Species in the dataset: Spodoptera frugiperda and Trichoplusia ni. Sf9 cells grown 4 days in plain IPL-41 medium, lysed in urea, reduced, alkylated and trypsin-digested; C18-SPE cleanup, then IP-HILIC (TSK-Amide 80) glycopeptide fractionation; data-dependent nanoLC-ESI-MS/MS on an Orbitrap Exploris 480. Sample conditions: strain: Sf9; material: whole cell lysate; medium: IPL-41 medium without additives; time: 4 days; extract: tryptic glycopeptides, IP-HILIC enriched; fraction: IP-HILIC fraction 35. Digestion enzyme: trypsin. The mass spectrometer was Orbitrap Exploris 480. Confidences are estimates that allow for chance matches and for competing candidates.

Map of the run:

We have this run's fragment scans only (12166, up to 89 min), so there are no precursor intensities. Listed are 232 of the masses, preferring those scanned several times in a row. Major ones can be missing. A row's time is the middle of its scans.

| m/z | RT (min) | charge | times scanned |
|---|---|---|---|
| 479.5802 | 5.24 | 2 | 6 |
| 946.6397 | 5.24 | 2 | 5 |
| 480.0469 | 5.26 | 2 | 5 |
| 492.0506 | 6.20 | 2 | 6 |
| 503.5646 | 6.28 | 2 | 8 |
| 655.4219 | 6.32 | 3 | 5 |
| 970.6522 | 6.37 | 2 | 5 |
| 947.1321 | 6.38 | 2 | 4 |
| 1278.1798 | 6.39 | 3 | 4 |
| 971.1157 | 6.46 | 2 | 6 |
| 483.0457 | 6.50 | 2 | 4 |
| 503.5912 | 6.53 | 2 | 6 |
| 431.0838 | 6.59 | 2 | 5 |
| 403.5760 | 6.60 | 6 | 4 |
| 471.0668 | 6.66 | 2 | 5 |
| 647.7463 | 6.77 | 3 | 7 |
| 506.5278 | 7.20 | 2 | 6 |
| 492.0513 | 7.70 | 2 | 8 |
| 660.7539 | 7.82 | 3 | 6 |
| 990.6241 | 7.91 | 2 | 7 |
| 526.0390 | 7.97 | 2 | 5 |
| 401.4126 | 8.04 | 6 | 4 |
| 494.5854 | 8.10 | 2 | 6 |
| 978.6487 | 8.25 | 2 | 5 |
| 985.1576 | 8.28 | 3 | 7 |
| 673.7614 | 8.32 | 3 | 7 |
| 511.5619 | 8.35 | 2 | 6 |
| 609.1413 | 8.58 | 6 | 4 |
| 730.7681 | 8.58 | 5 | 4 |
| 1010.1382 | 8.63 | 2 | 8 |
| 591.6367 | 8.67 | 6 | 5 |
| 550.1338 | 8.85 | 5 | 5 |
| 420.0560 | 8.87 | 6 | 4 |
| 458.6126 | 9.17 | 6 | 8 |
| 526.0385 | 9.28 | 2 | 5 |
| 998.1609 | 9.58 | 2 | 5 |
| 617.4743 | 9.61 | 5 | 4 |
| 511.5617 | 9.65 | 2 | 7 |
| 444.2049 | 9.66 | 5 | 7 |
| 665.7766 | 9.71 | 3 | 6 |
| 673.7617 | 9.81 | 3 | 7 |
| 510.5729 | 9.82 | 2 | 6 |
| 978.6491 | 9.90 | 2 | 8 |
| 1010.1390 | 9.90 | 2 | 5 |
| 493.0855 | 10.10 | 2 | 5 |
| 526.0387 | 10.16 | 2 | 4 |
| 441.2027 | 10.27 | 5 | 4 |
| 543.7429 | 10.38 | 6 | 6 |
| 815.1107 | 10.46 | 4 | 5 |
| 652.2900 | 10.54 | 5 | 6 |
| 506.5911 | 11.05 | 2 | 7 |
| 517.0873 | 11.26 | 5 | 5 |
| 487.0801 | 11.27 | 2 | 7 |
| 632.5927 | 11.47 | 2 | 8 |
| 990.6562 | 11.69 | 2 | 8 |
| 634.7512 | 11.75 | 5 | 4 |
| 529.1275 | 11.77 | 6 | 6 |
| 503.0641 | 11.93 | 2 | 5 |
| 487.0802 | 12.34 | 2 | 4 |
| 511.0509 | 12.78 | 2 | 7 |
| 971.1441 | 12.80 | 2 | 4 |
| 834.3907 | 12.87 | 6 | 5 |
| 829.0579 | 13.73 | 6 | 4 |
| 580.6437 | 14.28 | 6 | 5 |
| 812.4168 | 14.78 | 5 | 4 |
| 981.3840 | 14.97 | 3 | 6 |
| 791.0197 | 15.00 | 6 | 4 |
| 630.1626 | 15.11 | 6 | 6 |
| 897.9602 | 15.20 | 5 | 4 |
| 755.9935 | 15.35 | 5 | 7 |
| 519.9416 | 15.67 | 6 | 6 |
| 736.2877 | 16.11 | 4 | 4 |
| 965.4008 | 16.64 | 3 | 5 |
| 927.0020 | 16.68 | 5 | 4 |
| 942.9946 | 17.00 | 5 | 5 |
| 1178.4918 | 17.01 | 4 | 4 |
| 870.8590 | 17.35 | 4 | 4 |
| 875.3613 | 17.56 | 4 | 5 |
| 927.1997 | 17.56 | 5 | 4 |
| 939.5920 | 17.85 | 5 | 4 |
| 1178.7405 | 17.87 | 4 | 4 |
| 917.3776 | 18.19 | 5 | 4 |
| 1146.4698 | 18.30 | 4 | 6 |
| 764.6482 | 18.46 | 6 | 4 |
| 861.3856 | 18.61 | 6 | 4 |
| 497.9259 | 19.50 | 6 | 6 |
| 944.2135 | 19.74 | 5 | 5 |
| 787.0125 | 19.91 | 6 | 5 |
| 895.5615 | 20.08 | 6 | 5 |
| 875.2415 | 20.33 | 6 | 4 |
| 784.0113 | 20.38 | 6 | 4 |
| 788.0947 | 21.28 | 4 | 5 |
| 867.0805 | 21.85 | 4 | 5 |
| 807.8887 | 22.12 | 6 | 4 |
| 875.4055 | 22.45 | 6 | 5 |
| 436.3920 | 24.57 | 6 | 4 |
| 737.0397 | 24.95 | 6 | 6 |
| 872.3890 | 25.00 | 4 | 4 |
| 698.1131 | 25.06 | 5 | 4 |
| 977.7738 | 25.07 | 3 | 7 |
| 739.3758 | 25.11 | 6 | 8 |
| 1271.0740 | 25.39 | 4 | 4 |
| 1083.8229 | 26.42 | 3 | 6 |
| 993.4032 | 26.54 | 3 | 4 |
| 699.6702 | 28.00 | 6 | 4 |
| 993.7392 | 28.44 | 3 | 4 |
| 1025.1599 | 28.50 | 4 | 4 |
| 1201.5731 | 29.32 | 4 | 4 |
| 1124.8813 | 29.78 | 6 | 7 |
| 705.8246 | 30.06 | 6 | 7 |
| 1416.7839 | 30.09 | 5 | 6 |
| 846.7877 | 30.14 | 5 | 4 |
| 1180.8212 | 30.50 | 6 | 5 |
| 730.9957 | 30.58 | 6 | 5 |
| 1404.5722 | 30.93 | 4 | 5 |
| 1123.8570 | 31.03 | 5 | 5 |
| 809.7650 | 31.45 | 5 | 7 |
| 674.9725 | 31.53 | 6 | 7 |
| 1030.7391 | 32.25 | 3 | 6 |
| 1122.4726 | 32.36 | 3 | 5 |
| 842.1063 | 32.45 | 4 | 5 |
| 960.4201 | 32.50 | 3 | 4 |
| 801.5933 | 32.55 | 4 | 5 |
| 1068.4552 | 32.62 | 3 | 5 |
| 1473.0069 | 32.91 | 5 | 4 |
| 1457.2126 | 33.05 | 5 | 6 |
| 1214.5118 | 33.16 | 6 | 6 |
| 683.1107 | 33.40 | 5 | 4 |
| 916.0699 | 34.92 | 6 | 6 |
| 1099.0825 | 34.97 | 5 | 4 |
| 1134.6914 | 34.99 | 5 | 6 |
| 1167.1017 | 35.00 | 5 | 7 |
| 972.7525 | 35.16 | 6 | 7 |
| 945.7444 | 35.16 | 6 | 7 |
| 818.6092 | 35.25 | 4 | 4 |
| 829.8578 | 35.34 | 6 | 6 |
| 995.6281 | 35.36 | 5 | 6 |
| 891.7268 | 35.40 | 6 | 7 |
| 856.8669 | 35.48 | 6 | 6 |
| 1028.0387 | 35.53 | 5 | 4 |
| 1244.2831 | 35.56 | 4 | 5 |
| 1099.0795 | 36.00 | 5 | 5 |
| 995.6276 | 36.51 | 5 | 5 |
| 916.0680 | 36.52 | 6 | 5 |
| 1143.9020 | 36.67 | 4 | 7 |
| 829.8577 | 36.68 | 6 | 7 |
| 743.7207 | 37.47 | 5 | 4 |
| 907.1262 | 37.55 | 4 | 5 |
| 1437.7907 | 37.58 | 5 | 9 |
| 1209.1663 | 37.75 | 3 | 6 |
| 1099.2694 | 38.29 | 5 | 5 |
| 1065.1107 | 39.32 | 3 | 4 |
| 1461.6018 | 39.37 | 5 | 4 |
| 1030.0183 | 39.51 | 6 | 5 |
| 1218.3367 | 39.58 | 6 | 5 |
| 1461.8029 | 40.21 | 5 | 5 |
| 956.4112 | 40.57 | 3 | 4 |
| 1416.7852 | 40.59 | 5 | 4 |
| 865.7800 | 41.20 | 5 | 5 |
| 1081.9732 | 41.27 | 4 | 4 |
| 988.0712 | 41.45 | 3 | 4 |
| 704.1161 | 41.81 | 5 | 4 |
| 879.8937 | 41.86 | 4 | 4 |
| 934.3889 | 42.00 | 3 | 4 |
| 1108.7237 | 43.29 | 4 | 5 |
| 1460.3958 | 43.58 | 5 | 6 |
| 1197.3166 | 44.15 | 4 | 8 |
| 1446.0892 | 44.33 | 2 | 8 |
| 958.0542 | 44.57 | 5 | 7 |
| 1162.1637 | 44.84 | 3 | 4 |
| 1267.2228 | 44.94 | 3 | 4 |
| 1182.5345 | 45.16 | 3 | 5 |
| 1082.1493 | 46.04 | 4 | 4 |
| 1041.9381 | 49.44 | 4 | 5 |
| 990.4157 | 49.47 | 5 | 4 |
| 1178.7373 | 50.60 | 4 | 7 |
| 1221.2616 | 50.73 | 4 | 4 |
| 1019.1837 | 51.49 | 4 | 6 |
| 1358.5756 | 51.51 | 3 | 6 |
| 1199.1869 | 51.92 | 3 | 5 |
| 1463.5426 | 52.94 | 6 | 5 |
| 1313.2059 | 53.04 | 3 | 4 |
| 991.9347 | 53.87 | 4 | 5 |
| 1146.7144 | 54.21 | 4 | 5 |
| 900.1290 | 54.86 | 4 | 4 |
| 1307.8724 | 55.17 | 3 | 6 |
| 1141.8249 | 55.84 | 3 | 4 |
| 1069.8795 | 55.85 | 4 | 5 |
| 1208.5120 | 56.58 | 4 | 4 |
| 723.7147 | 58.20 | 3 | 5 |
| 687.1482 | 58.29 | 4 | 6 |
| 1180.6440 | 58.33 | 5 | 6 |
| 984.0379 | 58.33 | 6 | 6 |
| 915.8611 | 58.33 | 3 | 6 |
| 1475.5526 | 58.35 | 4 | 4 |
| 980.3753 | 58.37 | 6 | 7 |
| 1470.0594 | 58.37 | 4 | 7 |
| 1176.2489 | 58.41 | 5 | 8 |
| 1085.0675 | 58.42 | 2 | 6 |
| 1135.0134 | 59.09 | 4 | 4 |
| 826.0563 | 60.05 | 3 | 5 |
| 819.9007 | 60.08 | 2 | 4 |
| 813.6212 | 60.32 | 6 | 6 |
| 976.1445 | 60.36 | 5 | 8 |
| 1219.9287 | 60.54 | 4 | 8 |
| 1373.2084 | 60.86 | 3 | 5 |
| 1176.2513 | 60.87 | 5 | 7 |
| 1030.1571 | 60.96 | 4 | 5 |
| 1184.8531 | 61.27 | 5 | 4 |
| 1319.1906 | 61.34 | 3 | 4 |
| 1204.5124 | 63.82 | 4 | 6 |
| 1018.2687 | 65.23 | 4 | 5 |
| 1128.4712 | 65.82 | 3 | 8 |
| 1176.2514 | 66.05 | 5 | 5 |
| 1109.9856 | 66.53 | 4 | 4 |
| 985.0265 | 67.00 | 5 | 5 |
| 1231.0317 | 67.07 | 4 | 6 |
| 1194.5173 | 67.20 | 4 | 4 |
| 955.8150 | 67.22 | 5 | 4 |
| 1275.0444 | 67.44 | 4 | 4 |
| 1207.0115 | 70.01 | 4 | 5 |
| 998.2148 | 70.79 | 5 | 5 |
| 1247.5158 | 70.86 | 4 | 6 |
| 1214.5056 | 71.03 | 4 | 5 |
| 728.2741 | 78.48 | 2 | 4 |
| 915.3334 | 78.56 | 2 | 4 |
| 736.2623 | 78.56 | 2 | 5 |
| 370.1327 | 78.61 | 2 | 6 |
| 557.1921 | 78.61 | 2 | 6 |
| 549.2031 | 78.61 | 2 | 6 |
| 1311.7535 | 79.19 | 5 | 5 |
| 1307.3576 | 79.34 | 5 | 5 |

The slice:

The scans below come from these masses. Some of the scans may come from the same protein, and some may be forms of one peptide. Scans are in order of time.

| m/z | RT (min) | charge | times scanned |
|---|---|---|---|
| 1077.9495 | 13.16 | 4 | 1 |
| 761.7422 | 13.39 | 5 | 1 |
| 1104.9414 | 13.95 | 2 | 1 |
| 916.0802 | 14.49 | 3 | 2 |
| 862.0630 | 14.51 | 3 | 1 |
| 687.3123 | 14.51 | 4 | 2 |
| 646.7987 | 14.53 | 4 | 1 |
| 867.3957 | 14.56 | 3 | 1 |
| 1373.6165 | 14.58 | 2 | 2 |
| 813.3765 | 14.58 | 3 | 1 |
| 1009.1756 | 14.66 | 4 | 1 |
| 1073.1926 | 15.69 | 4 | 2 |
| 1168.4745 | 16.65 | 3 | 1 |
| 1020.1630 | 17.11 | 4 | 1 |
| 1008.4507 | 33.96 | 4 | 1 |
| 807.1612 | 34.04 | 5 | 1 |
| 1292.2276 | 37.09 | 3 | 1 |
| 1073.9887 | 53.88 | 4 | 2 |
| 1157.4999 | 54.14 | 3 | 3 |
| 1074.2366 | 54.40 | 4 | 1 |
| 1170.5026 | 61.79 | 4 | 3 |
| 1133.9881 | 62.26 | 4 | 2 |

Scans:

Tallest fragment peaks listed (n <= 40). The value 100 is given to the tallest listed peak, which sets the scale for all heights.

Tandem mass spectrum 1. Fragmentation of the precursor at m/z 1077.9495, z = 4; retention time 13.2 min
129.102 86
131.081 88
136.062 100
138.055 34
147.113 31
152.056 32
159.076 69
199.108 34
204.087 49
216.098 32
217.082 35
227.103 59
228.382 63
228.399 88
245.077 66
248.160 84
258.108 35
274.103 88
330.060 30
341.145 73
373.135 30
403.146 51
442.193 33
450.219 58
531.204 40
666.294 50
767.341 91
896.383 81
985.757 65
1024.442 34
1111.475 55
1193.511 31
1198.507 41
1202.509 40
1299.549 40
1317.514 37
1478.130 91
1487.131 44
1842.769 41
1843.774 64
Top hit: SADEQTDTEQTEPENTQTEDSKPETTDTSSQETTDSDTK selected as M+2
Assignment confidence: 65%
Competing matches: SADEQTDTEQTEPEN[+0.9840]TQTEDSKPETTDTSSQETTDSDTK selected as M+1 20%; SADEQTDTEQTEPENTQ[+0.9840]TEDSKPETTDTSSQETTDSDTK selected as M+1 5%
The extra dalton could be deamidation or an isotope peak.
Annotation for the leading candidate:
| m/z | ion |
|---|---|
| 147.113 | y1 |
| 248.160 | y2 |
| 450.219 | y4 |
| 666.294 | y6 |
| 767.341 | y7 |
| 896.383 | y8 |
| 1024.442 | y9 |
| 1111.475 | y10 |
| 1198.507 | y11 |
| 1299.549 | y12 |
| 1842.769 | y17 |
| 159.076 | b2 |
| 274.103 | b3 |
| 403.146 | b4 |
| 531.204 | b5 |
| 129.102 | y1-H2O |
| 1478.130 | y27-NH3 2+ |
| 1317.514 | b12-H2O |
| 131.081 | a2 |
| 199.108 | int. EP-CO |
| 216.098 | int. NT |
| 217.082 | int. TD |
| 227.103 | int. EP |
| 245.077 | int. DE |
| 258.108 | int. EQ |
| 341.145 | int. PEN |
| 373.135 | int. DEQ |
| 442.193 | int. PENT |
| 1843.774 | y17 13C |

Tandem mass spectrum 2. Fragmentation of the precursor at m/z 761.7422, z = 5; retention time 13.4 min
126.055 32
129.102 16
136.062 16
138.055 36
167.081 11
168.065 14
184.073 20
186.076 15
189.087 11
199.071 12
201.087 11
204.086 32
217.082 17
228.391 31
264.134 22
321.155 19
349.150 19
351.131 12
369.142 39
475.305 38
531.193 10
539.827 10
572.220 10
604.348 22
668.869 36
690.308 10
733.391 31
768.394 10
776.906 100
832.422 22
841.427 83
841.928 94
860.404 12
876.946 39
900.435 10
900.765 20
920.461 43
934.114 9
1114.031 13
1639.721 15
Top hit: EAS[+79.9663]PPPESETSEQKGDSQSAESEEEEPRPAKRPK selected as M+1
Assignment confidence: 55%
Competing matches: EASPPPES[+79.9663]ETSEQKGDSQSAESEEEEPRPAKRPK selected as M+1 15%; EASPPPESETS[+79.9663]EQKGDSQSAESEEEEPRPAKRPK selected as M+1 10%; something else 20%
Same sequence; the site is what is uncertain.
Annotation for the leading candidate:
| m/z | ion |
|---|---|
| 475.305 | y8 2+ |
| 539.827 | y9 2+ |
| 604.348 | y10 2+ |
| 668.869 | y11 2+ |
| 733.391 | y12 2+ |
| 776.906 | y13 2+ |
| 841.427 | y14 2+ |
| 876.946 | y15 2+ |
| 920.461 | y16 2+ |
| 1114.031 | y20 2+ |
| 900.435 | y24 3+ |
| 934.114 | y25 3+ |
| 201.087 | b2 |
| 129.102 | y1-H2O |
| 768.394 | y13-NH3 2+ |
| 832.422 | y14-H2O 2+ |
| 690.308 | b7-H3PO4 |
| 189.087 | int. TS |
| 199.071 | int. ES-H2O |
| 217.082 | int. ES |
| 841.928 | y14 2+ 13C |
| 900.765 | y24 3+ 13C |

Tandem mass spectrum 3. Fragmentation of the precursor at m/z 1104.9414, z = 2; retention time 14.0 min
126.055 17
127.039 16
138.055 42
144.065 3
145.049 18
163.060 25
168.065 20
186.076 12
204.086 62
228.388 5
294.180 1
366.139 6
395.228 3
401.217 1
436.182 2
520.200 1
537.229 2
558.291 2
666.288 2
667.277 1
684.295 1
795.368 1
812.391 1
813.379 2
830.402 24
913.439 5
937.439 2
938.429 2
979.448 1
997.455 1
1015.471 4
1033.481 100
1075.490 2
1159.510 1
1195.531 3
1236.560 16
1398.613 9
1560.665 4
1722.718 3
Top hit: GTN[+1378.4757]YTFK
Assignment confidence: 90%
Competing matches: none
Annotation:
| m/z | ion |
|---|---|
| 294.180 | y2 |
| 395.228 | y3 |
| 558.291 | y4 |
| 436.182 | b4 |
| 537.229 | b5 |
| 684.295 | b6 |
| 520.200 | b5-NH3 |
| 666.288 | b6-H2O |
| 667.277 | b6-NH3 |
| 138.055 | HexNAc fragment oxonium |
| 144.065 | HexNAc fragment oxonium |
| 168.065 | HexNAc-2H2O oxonium |
| 186.076 | HexNAc-H2O oxonium |
| 204.086 | HexNAc oxonium |
| 366.139 | HexHexNAc oxonium |
| 830.402 | Y0 |
| 1033.481 | Y1 |
| 1236.560 | Y2 |
| 1398.613 | Y3 |
| 1560.665 | Y4 |
| 1722.718 | Y5 |

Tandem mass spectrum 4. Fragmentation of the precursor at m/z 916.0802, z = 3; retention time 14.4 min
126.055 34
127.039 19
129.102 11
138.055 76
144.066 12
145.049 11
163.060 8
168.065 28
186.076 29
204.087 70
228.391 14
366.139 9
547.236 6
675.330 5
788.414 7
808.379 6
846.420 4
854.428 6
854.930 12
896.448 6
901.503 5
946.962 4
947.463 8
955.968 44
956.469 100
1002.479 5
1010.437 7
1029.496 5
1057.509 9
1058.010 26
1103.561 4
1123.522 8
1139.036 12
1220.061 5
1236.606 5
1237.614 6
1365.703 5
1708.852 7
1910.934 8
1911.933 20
Top hit: SKDTDKLLSDTN[+1038.3751]NTR
Assignment confidence: 90%
Competing matches: none
Annotation:
| m/z | ion |
|---|---|
| 547.236 | b5 |
| 675.330 | b6 |
| 788.414 | b7 |
| 901.503 | b8 |
| 1103.561 | b10 |
| 138.055 | HexNAc fragment oxonium |
| 144.066 | HexNAc fragment oxonium |
| 168.065 | HexNAc-2H2O oxonium |
| 186.076 | HexNAc-H2O oxonium |
| 204.087 | HexNAc oxonium |
| 366.139 | HexHexNAc oxonium |
| 854.428 | Y0 2+ |
| 955.968 | Y1 2+ |
| 1057.509 | Y2 2+ |
| 1910.934 | Y1 |

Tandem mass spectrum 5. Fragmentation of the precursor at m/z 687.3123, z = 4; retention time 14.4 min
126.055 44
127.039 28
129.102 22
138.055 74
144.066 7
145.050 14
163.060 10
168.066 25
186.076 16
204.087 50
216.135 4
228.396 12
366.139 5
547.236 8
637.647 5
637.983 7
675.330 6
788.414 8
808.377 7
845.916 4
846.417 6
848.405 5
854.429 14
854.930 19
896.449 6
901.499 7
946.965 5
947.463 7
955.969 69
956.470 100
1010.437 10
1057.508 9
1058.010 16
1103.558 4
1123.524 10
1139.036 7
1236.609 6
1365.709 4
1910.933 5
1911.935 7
Top hit: SKDTDKLLSDTN[+1038.3751]NTR
Assignment confidence: 90%
Competing matches: none
Annotation:
| m/z | ion |
|---|---|
| 216.135 | b2 |
| 547.236 | b5 |
| 675.330 | b6 |
| 788.414 | b7 |
| 901.499 | b8 |
| 1103.558 | b10 |
| 138.055 | HexNAc fragment oxonium |
| 144.066 | HexNAc fragment oxonium |
| 168.066 | HexNAc-2H2O oxonium |
| 186.076 | HexNAc-H2O oxonium |
| 204.087 | HexNAc oxonium |
| 366.139 | HexHexNAc oxonium |
| 637.647 | Y1 3+ |
| 854.429 | Y0 2+ |
| 955.969 | Y1 2+ |
| 1057.508 | Y2 2+ |
| 1910.933 | Y1 |
| 637.983 | Y1 3+ 13C |
| 854.930 | Y0 2+ 13C |
| 956.470 | Y1 2+ 13C |
| 1058.010 | Y2 2+ 13C |
| 1911.935 | Y1 13C |

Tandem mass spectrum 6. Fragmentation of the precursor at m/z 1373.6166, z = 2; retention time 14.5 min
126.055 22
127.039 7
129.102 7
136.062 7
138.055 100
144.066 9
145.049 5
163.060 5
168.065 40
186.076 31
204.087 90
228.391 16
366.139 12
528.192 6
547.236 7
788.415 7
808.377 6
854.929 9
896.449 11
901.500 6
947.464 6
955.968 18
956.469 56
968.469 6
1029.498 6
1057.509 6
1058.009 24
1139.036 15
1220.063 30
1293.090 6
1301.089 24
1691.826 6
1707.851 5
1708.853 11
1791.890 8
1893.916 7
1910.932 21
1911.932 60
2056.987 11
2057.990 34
Top hit: SKDTDKLLSDTN[+1038.3751]NTR
Assignment confidence: 90%
Competing matches: none
Annotation:
| m/z | ion |
|---|---|
| 547.236 | b5 |
| 788.415 | b7 |
| 901.500 | b8 |
| 138.055 | HexNAc fragment oxonium |
| 144.066 | HexNAc fragment oxonium |
| 168.065 | HexNAc-2H2O oxonium |
| 186.076 | HexNAc-H2O oxonium |
| 204.087 | HexNAc oxonium |
| 366.139 | HexHexNAc oxonium |
| 528.192 | Hex2HexNAc oxonium |
| 955.968 | Y1 2+ |
| 1057.509 | Y2 2+ |
| 1707.851 | Y0 |
| 1910.932 | Y1 |
| 2056.987 | Y1+Fuc |
| 1708.853 | Y0 13C |

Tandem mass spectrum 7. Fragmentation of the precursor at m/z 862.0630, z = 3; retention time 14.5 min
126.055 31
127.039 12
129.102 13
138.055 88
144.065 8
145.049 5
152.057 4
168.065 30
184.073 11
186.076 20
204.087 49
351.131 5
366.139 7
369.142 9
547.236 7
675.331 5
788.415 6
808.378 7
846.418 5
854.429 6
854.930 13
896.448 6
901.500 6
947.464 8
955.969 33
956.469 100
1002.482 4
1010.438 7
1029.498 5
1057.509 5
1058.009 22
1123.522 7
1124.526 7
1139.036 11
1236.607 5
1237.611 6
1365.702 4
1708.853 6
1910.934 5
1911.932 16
Top hit: SKDTDKLLSDTN[+876.3223]NTR
Assignment confidence: 90%
Competing matches: none
Annotation:
| m/z | ion |
|---|---|
| 547.236 | b5 |
| 675.331 | b6 |
| 788.415 | b7 |
| 901.500 | b8 |
| 138.055 | HexNAc fragment oxonium |
| 144.065 | HexNAc fragment oxonium |
| 168.065 | HexNAc-2H2O oxonium |
| 186.076 | HexNAc-H2O oxonium |
| 204.087 | HexNAc oxonium |
| 366.139 | HexHexNAc oxonium |
| 854.429 | Y0 2+ |
| 955.969 | Y1 2+ |
| 1057.509 | Y2 2+ |
| 1910.934 | Y1 |
| 854.930 | Y0 2+ 13C |

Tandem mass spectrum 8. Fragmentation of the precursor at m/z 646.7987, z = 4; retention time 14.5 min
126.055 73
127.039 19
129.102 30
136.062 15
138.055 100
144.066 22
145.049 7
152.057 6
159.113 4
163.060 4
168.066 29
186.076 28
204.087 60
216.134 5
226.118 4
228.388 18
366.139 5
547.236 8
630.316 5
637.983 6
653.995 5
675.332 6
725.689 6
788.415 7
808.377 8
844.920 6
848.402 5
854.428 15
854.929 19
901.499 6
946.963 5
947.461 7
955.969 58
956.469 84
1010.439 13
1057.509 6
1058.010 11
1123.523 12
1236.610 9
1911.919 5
Top hit: SKDTDKLLSDTN[+876.3223]NTR
Assignment confidence: 90%
Competing matches: none
Annotation:
| m/z | ion |
|---|---|
| 216.134 | b2 |
| 547.236 | b5 |
| 675.332 | b6 |
| 788.415 | b7 |
| 901.499 | b8 |
| 630.316 | y11-NH3 2+ |
| 138.055 | HexNAc fragment oxonium |
| 144.066 | HexNAc fragment oxonium |
| 168.066 | HexNAc-2H2O oxonium |
| 186.076 | HexNAc-H2O oxonium |
| 204.087 | HexNAc oxonium |
| 366.139 | HexHexNAc oxonium |
| 854.428 | Y0 2+ |
| 955.969 | Y1 2+ |
| 1057.509 | Y2 2+ |
| 854.929 | Y0 2+ 13C |
| 956.469 | Y1 2+ 13C |
| 1058.010 | Y2 2+ 13C |

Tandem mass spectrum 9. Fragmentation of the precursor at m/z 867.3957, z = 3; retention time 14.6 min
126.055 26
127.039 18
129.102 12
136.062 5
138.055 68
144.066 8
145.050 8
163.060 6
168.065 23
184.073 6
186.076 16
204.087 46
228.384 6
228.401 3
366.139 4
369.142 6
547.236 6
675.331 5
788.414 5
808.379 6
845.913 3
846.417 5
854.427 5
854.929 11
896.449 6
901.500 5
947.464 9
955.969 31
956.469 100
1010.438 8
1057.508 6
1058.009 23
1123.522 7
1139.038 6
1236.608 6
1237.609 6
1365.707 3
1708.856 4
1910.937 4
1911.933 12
Top hit: SKDTDKLLSDTN[+892.3172]NTR
Assignment confidence: 90%
Competing matches: none
Annotation:
| m/z | ion |
|---|---|
| 547.236 | b5 |
| 675.331 | b6 |
| 788.414 | b7 |
| 901.500 | b8 |
| 138.055 | HexNAc fragment oxonium |
| 144.066 | HexNAc fragment oxonium |
| 168.065 | HexNAc-2H2O oxonium |
| 186.076 | HexNAc-H2O oxonium |
| 204.087 | HexNAc oxonium |
| 366.139 | HexHexNAc oxonium |
| 854.427 | Y0 2+ |
| 955.969 | Y1 2+ |
| 1057.508 | Y2 2+ |
| 1910.937 | Y1 |

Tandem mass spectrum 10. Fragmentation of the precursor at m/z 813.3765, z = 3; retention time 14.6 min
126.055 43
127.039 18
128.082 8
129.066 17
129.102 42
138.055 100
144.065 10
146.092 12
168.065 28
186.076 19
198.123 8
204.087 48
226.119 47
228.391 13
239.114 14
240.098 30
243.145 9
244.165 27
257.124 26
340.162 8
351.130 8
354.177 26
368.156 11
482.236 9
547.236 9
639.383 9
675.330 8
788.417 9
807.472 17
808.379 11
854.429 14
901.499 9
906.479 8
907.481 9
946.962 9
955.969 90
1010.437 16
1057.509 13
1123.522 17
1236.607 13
Top hit: SKDTDKLLSDTN[+730.2644]NTR
Assignment confidence: 90%
Competing matches: none
Annotation:
| m/z | ion |
|---|---|
| 547.236 | b5 |
| 675.330 | b6 |
| 788.417 | b7 |
| 901.499 | b8 |
| 198.123 | b2-H2O |
| 138.055 | HexNAc fragment oxonium |
| 144.065 | HexNAc fragment oxonium |
| 168.065 | HexNAc-2H2O oxonium |
| 186.076 | HexNAc-H2O oxonium |
| 204.087 | HexNAc oxonium |
| 854.429 | Y0 2+ |
| 955.969 | Y1 2+ |
| 1057.509 | Y2 2+ |

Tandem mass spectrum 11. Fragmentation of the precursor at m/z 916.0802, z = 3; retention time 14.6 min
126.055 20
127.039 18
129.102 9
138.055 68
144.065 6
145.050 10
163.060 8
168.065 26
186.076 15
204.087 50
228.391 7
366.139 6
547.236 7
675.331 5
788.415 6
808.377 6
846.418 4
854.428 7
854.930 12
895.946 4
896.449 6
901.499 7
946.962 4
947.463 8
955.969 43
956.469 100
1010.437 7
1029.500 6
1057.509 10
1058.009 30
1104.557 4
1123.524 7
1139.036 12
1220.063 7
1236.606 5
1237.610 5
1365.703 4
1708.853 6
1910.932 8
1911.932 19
Top hit: SKDTDKLLSDTN[+1038.3751]NTR
Assignment confidence: 90%
Competing matches: none
Annotation:
| m/z | ion |
|---|---|
| 547.236 | b5 |
| 675.331 | b6 |
| 788.415 | b7 |
| 901.499 | b8 |
| 138.055 | HexNAc fragment oxonium |
| 144.065 | HexNAc fragment oxonium |
| 168.065 | HexNAc-2H2O oxonium |
| 186.076 | HexNAc-H2O oxonium |
| 204.087 | HexNAc oxonium |
| 366.139 | HexHexNAc oxonium |
| 854.428 | Y0 2+ |
| 955.969 | Y1 2+ |
| 1057.509 | Y2 2+ |
| 1910.932 | Y1 |
| 854.930 | Y0 2+ 13C |
| 1911.932 | Y1 13C |

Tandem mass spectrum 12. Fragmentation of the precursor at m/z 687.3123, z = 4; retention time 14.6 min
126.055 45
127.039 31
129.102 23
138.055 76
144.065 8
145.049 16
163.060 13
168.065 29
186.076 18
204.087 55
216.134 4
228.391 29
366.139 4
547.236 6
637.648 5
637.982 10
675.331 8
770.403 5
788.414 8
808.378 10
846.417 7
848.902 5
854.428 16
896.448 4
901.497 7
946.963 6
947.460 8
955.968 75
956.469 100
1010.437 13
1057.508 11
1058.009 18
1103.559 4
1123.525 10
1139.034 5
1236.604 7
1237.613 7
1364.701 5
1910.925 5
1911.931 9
Top hit: SKDTDKLLSDTN[+1038.3751]NTR
Assignment confidence: 90%
Competing matches: none
Annotation:
| m/z | ion |
|---|---|
| 216.134 | b2 |
| 547.236 | b5 |
| 675.331 | b6 |
| 788.414 | b7 |
| 901.497 | b8 |
| 1103.559 | b10 |
| 770.403 | b7-H2O |
| 138.055 | HexNAc fragment oxonium |
| 144.065 | HexNAc fragment oxonium |
| 168.065 | HexNAc-2H2O oxonium |
| 186.076 | HexNAc-H2O oxonium |
| 204.087 | HexNAc oxonium |
| 366.139 | HexHexNAc oxonium |
| 637.648 | Y1 3+ |
| 854.428 | Y0 2+ |
| 955.968 | Y1 2+ |
| 1057.508 | Y2 2+ |
| 1910.925 | Y1 |
| 637.982 | Y1 3+ 13C |
| 956.469 | Y1 2+ 13C |
| 1058.009 | Y2 2+ 13C |
| 1911.931 | Y1 13C |

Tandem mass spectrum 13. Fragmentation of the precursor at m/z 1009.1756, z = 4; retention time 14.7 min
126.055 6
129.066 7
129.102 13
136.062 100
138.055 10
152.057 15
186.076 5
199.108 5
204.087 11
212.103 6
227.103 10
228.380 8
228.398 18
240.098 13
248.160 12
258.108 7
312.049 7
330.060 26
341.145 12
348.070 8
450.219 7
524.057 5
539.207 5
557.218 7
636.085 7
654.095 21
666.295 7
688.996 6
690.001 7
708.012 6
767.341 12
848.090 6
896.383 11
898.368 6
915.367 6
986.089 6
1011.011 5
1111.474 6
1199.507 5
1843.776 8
Top hit: EQTDTEQTEPENTQTEDSKPETTDTSSQETTDSDTK
Assignment confidence: 60%
Competing matches: something else 40%
Annotation:
| m/z | ion |
|---|---|
| 248.160 | y2 |
| 450.219 | y4 |
| 666.295 | y6 |
| 767.341 | y7 |
| 896.383 | y8 |
| 1111.474 | y10 |
| 258.108 | b2 |
| 129.102 | y1-H2O |
| 240.098 | b2-H2O |
| 341.145 | b3-H2O |
| 557.218 | b5-H2O |
| 915.367 | b8-H2O |

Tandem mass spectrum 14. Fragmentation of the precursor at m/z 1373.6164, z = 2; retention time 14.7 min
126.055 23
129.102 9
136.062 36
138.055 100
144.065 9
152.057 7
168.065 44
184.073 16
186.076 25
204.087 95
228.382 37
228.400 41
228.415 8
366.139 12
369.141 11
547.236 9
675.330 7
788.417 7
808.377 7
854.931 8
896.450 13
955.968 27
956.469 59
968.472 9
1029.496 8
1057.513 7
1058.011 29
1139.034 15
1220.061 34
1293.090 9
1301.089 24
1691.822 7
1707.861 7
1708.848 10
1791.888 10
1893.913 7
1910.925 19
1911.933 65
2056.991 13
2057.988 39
Top hit: SKDTDKLLSDTN[+1038.3751]NTR
Assignment confidence: 90%
Competing matches: none
Annotation:
| m/z | ion |
|---|---|
| 547.236 | b5 |
| 675.330 | b6 |
| 788.417 | b7 |
| 138.055 | HexNAc fragment oxonium |
| 144.065 | HexNAc fragment oxonium |
| 168.065 | HexNAc-2H2O oxonium |
| 186.076 | HexNAc-H2O oxonium |
| 204.087 | HexNAc oxonium |
| 366.139 | HexHexNAc oxonium |
| 955.968 | Y1 2+ |
| 1057.513 | Y2 2+ |
| 1707.861 | Y0 |
| 1910.925 | Y1 |
| 2056.991 | Y1+Fuc |
| 956.469 | Y1 2+ 13C |

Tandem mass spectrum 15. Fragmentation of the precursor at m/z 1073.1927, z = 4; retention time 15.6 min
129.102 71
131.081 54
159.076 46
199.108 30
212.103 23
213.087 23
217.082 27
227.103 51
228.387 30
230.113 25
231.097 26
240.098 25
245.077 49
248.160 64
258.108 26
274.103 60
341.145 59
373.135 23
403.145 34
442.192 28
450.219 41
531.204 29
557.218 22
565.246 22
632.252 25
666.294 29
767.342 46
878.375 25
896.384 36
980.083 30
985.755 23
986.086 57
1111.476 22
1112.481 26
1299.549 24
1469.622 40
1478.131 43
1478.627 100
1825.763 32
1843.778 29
Top hit: SADEQTDTEQTEPENTQ[-17.0265]TEDSKPETTDTSSQETTDSDTK
Assignment confidence: 20%
Competing matches: SADEQTDTEQTEPEN[-17.0265]TQTEDSKPETTDTSSQETTDSDTK 10%; something else 70%
Same sequence; the site is what is uncertain.
Annotation for the leading candidate:
| m/z | ion |
|---|---|
| 248.160 | y2 |
| 450.219 | y4 |
| 565.246 | y5 |
| 666.294 | y6 |
| 767.342 | y7 |
| 896.384 | y8 |
| 1111.476 | y10 |
| 1299.549 | y12 |
| 1478.131 | y27 2+ |
| 985.755 | y27 3+ |
| 159.076 | b2 |
| 274.103 | b3 |
| 403.145 | b4 |
| 531.204 | b5 |
| 632.252 | b6 |
| 129.102 | y1-H2O |
| 878.375 | y8-H2O |
| 131.081 | a2 |
| 199.108 | int. EP-CO |
| 212.103 | int. QT-H2O |
| 213.087 | int. TQ[-17.0265] |
| 217.082 | int. TD |
| 227.103 | int. EP |
| 230.113 | int. QT |
| 231.097 | int. TE |
| 240.098 | int. EQ-H2O |
| 245.077 | int. DE |
| 258.108 | int. EQ |
| 341.145 | int. PEN |
| 373.135 | int. DEQ |
| 442.192 | int. PENT |
| 986.086 | y27 3+ 13C |
| 1112.481 | y10 13C |
| 1478.627 | y27 2+ 13C |

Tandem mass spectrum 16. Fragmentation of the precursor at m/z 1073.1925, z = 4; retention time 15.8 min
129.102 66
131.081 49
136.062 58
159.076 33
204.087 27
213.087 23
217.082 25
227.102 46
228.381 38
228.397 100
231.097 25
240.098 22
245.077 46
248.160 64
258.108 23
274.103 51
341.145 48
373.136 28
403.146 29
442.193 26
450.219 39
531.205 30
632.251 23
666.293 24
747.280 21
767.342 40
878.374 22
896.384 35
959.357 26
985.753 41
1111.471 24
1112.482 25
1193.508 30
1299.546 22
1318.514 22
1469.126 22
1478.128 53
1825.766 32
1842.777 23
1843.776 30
Top hit: none found

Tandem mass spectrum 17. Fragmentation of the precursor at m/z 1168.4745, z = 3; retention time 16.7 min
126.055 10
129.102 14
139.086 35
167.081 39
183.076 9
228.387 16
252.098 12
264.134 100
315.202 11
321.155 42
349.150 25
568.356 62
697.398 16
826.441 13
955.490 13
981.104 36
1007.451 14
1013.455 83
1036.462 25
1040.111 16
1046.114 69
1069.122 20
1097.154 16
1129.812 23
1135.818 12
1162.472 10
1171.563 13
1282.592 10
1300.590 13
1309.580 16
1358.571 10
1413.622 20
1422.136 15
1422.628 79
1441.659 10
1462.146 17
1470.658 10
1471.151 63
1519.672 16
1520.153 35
Top hit: EAS[+79.9663]PPPESETSEQKGDS[+79.9663]QSAESEEEEPRPAK selected as M+1
Assignment confidence: 20%
Competing matches: EAS[+79.9663]PPPESETS[+79.9663]EQKGDSQSAESEEEEPRPAK selected as M+1 15%; EAS[+79.9663]PPPES[+79.9663]ETSEQ[+0.9840]KGDSQSAESEEEEPRPAK 15%; EAS[+79.9663]PPPES[+79.9663]ETSEQKGDSQSAESEEEEPRPAK selected as M+1 15%; something else 35%
Annotation for the leading candidate:
| m/z | ion |
|---|---|
| 315.202 | y3 |
| 568.356 | y5 |
| 697.398 | y6 |
| 826.441 | y7 |
| 955.490 | y8 |
| 1171.563 | y10 |
| 1300.590 | y11 |
| 129.102 | y1-H2O |
| 1282.592 | y11-H2O |
| 1422.136 | y26-H3PO4 2+ |
| 1470.658 | y27-H3PO4 2+ |
| 183.076 | b2-H2O |
| 1162.472 | precursor-NH3 3+ |
| 1422.628 | y26-H3PO4 2+ 13C |
| 1471.151 | y27-H3PO4 2+ 13C |

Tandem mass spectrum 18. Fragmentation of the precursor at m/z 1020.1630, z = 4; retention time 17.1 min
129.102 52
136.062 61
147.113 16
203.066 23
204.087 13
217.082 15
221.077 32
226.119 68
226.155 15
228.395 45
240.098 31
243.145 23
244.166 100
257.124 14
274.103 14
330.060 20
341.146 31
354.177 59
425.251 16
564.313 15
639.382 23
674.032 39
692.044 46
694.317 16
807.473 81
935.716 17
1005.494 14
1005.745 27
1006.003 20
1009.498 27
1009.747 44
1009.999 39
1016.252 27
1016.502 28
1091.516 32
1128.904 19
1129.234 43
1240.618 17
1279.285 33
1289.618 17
Top hit: SADEQTDTEQTEPENTQTEDSKPETTDTSSQETTDSD
Assignment confidence: 60%
Competing matches: something else 40%
Annotation:
| m/z | ion |
|---|---|
| 221.077 | y2 |
| 274.103 | b3 |
| 203.066 | y2-H2O |

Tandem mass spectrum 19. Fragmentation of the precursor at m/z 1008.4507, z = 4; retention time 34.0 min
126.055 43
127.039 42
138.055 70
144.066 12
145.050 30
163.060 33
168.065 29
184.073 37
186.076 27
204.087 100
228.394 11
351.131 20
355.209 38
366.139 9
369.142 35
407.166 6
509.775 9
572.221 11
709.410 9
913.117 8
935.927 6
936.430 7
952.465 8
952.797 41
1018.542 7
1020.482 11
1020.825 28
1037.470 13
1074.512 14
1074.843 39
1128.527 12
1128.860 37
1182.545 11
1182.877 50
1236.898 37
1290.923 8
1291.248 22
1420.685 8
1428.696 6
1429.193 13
Top hit: no reliable match

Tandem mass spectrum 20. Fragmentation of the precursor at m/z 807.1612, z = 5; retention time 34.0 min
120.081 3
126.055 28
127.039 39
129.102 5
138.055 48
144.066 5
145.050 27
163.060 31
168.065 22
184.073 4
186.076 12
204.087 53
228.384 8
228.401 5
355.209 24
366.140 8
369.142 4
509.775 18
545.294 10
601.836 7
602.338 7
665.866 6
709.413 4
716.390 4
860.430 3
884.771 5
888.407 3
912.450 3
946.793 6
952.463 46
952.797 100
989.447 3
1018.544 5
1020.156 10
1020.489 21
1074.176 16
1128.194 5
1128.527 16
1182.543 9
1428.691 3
Top hit: RGEEN[+1378.4757]VTFC[+57.0215]QTQLAPPDSPPRPR selected as M+1
Assignment confidence: 90%
Competing matches: none
Annotation:
| m/z | ion |
|---|---|
| 709.413 | y6 |
| 355.209 | y6 2+ |
| 1018.544 | y9 |
| 509.775 | y9 2+ |
| 545.294 | y10 2+ |
| 601.836 | y11 2+ |
| 665.866 | y12 2+ |
| 716.390 | y13 2+ |
| 860.430 | y15 2+ |
| 138.055 | HexNAc fragment oxonium |
| 144.066 | HexNAc fragment oxonium |
| 168.065 | HexNAc-2H2O oxonium |
| 186.076 | HexNAc-H2O oxonium |
| 204.087 | HexNAc oxonium |
| 366.140 | HexHexNAc oxonium |
| 884.771 | Y0 3+ |
| 952.463 | Y1 3+ |
| 1020.156 | Y2 3+ |
| 1074.176 | Y3 3+ |
| 1128.194 | Y4 3+ |
| 120.081 | Imm-F |
| 602.338 | y11 2+ 13C |
| 952.797 | Y1 3+ 13C |
| 1020.489 | Y2 3+ 13C |
| 1128.527 | Y4 3+ 13C |

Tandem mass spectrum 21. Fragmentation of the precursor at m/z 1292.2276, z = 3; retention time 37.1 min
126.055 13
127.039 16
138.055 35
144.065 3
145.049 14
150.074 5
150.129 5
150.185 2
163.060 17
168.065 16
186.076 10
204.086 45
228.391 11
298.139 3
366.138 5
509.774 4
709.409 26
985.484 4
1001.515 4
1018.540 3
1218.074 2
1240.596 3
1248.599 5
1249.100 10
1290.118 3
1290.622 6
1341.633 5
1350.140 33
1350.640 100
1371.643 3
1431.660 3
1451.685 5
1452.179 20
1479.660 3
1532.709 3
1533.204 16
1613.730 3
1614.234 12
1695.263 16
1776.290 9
Top hit: not identified

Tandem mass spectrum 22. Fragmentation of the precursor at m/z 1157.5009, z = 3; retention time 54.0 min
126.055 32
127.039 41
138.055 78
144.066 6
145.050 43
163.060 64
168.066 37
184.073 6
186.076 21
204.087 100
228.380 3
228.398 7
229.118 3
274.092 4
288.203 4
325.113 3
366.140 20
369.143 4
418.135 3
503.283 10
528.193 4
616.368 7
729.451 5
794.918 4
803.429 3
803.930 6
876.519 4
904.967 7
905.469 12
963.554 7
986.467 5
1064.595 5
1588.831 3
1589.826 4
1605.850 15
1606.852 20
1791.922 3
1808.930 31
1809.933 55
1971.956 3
Top hit: IDAQNTSFLLGGLEK, glycosylated (about 1865 Da of glycan, composition uncertain)
Assignment confidence: 90%
Competing matches: none
Annotation:
| m/z | ion |
|---|---|
| 503.283 | y5 |
| 616.368 | y6 |
| 729.451 | y7 |
| 876.519 | y8 |
| 963.554 | y9 |
| 1064.595 | y10 |
| 229.118 | b2 |
| 138.055 | HexNAc fragment oxonium |
| 144.066 | HexNAc fragment oxonium |
| 168.066 | HexNAc-2H2O oxonium |
| 186.076 | HexNAc-H2O oxonium |
| 204.087 | HexNAc oxonium |
| 366.140 | HexHexNAc oxonium |
| 528.193 | Hex2HexNAc oxonium |
| 803.429 | Y0 2+ |
| 904.967 | Y1 2+ |
| 1605.850 | Y0 |
| 1808.930 | Y1 |
| 803.930 | Y0 2+ 13C |
| 905.469 | Y1 2+ 13C |
| 1606.852 | Y0 13C |
| 1809.933 | Y1 13C |

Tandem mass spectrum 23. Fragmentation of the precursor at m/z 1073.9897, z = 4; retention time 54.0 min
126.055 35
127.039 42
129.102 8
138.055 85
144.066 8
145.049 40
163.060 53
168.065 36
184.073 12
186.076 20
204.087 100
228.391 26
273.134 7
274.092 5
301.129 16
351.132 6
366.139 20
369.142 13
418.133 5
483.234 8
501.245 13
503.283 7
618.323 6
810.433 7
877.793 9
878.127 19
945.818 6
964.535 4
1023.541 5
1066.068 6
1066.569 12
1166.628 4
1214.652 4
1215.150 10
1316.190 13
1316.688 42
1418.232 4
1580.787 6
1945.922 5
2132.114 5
Top hit: not identified

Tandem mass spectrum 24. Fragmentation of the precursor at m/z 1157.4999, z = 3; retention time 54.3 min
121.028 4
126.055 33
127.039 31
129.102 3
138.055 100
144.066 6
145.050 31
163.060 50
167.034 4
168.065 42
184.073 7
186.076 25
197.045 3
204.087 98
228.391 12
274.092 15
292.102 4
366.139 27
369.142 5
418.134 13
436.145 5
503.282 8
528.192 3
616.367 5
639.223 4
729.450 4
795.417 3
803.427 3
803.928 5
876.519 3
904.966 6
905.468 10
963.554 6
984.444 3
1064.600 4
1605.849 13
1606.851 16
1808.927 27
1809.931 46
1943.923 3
Top hit: IDAQNTSFLLGGLEK carrying about 1865 Da of N-glycan of unsettled composition
Assignment confidence: 90%
Competing matches: none
Annotation:
| m/z | ion |
|---|---|
| 503.282 | y5 |
| 616.367 | y6 |
| 729.450 | y7 |
| 876.519 | y8 |
| 963.554 | y9 |
| 1064.600 | y10 |
| 129.102 | y1-H2O |
| 138.055 | HexNAc fragment oxonium |
| 144.066 | HexNAc fragment oxonium |
| 168.065 | HexNAc-2H2O oxonium |
| 186.076 | HexNAc-H2O oxonium |
| 204.087 | HexNAc oxonium |
| 366.139 | HexHexNAc oxonium |
| 528.192 | Hex2HexNAc oxonium |
| 803.427 | Y0 2+ |
| 904.966 | Y1 2+ |
| 1605.849 | Y0 |
| 1808.927 | Y1 |
| 803.928 | Y0 2+ 13C |
| 905.468 | Y1 2+ 13C |
| 1606.851 | Y0 13C |
| 1809.931 | Y1 13C |

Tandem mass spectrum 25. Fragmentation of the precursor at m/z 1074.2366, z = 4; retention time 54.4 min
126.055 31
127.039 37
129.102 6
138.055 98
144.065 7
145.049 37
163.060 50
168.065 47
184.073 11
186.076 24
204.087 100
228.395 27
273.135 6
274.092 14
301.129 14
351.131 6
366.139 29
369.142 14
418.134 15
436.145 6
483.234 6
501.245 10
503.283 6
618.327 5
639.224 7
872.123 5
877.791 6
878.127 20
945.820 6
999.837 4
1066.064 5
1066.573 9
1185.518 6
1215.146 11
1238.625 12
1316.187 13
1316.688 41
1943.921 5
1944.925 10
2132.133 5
Top hit: no reliable match

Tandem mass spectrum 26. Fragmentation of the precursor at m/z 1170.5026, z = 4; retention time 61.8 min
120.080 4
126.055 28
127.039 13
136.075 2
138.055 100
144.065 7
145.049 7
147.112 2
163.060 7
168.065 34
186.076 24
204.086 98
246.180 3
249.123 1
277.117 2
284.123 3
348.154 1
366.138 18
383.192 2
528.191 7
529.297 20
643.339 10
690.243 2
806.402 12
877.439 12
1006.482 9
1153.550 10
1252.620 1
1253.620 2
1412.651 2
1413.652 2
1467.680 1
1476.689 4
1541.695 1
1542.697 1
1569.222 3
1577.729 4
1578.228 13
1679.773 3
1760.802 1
Top hit: no reliable match

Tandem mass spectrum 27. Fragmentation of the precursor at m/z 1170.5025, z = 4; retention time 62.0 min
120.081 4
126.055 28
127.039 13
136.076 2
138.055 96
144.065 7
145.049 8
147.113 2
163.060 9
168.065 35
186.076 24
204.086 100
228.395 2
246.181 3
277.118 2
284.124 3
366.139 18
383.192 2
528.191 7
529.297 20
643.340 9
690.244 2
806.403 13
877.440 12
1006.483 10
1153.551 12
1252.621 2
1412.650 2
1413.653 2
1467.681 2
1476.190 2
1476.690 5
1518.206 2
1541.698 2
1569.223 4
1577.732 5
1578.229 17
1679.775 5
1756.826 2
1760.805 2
Top hit: unidentified

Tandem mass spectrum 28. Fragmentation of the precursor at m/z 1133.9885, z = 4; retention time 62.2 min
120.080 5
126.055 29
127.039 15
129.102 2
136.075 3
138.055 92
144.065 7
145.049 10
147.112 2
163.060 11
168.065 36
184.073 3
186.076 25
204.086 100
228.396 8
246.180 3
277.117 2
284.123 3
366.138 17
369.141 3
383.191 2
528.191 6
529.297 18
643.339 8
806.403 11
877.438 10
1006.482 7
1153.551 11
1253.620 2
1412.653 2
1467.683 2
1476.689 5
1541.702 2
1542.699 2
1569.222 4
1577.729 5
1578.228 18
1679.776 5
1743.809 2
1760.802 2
Top hit: unidentified

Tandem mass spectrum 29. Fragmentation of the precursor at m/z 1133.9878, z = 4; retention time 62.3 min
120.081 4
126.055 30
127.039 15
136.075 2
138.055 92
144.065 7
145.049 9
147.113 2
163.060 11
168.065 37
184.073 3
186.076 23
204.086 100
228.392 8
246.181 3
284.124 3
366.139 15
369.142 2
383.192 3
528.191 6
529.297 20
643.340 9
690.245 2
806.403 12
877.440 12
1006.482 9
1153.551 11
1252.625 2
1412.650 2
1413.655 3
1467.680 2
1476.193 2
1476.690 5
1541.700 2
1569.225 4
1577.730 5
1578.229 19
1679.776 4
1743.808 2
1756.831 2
Top hit: none found

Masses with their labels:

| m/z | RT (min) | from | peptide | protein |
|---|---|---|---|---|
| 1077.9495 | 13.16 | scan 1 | SADEQTDTEQTEPENTQTEDSKPETTDTSSQETTDSDTK selected as M+2 (uncertain) | Regulator of chromosome condensation isoform X1 (A0A9R0DF94) |
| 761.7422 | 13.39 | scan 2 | EAS[+79.9663]PPPESETSEQKGDSQSAESEEEEPRPAKRPK selected as M+1 (uncertain) | Regulator of chromosome condensation isoform X1 (A0A9R0DF94), if the peptide is right |
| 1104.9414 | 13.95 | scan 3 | GTN[+1378.4757]YTFK | protein-tyrosine-phosphatase (A0A9R0DZH3) |
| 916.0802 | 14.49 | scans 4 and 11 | SKDTDKLLSDTN[+1038.3751]NTR | protein-tyrosine-phosphatase (A0A9R0DZH3) |
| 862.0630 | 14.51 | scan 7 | SKDTDKLLSDTN[+876.3223]NTR | protein-tyrosine-phosphatase (A0A9R0DZH3) |
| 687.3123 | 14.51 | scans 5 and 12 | SKDTDKLLSDTN[+1038.3751]NTR | protein-tyrosine-phosphatase (A0A9R0DZH3) |
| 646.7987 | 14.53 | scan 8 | SKDTDKLLSDTN[+876.3223]NTR | protein-tyrosine-phosphatase (A0A9R0DZH3) |
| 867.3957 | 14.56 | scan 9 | SKDTDKLLSDTN[+892.3172]NTR | protein-tyrosine-phosphatase (A0A9R0DZH3) |
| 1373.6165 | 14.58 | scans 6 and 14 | SKDTDKLLSDTN[+1038.3751]NTR | protein-tyrosine-phosphatase (A0A9R0DZH3) |
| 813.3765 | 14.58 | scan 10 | SKDTDKLLSDTN[+730.2644]NTR | protein-tyrosine-phosphatase (A0A9R0DZH3) |
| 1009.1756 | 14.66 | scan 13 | EQTDTEQTEPENTQTEDSKPETTDTSSQETTDSDTK (uncertain) | Regulator of chromosome condensation isoform X1 (A0A9R0DF94), if the peptide is right |
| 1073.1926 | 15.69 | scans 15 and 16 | SADEQTDTEQTEPENTQ[-17.0265]TEDSKPETTDTSSQETTDSDTK (only a guess) | Regulator of chromosome condensation isoform X1 (A0A9R0DF94), if the peptide is right |
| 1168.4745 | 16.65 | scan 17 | EAS[+79.9663]PPPESETSEQKGDS[+79.9663]QSAESEEEEPRPAK selected as M+1 (only a guess) | Regulator of chromosome condensation isoform X1 (A0A9R0DF94), if the peptide is right |
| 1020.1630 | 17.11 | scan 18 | SADEQTDTEQTEPENTQTEDSKPETTDTSSQETTDSD (uncertain) | Regulator of chromosome condensation isoform X1 (A0A9R0DF94), if the peptide is right |
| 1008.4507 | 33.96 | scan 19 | no label | - |
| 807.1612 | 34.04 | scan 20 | RGEEN[+1378.4757]VTFC[+57.0215]QTQLAPPDSPPRPR selected as M+1 | protein-tyrosine-phosphatase (A0A9R0DZH3) |
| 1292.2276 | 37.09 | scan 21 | no label | - |
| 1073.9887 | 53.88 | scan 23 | no label | - |
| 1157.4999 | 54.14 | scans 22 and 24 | IDAQNTSFLLGGLEK, glycosylated (about 1865 Da of glycan, composition uncertain) | protein-tyrosine-phosphatase (A0A9R0DZH3) |
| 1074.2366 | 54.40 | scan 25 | no label | - |
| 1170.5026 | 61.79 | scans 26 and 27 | no label | - |
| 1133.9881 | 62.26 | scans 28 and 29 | no label | - |

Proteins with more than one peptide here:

- Scans 3, 4, 5, 6, 7, 8, 9, 10, 11, 12, 14, 20, 22 and 24: 4 peptides of protein-tyrosine-phosphatase (LOC118280661, A0A9R0DZH3). These scans cover residues 171-185, 288-309 and 532-554 of its 1464 residues.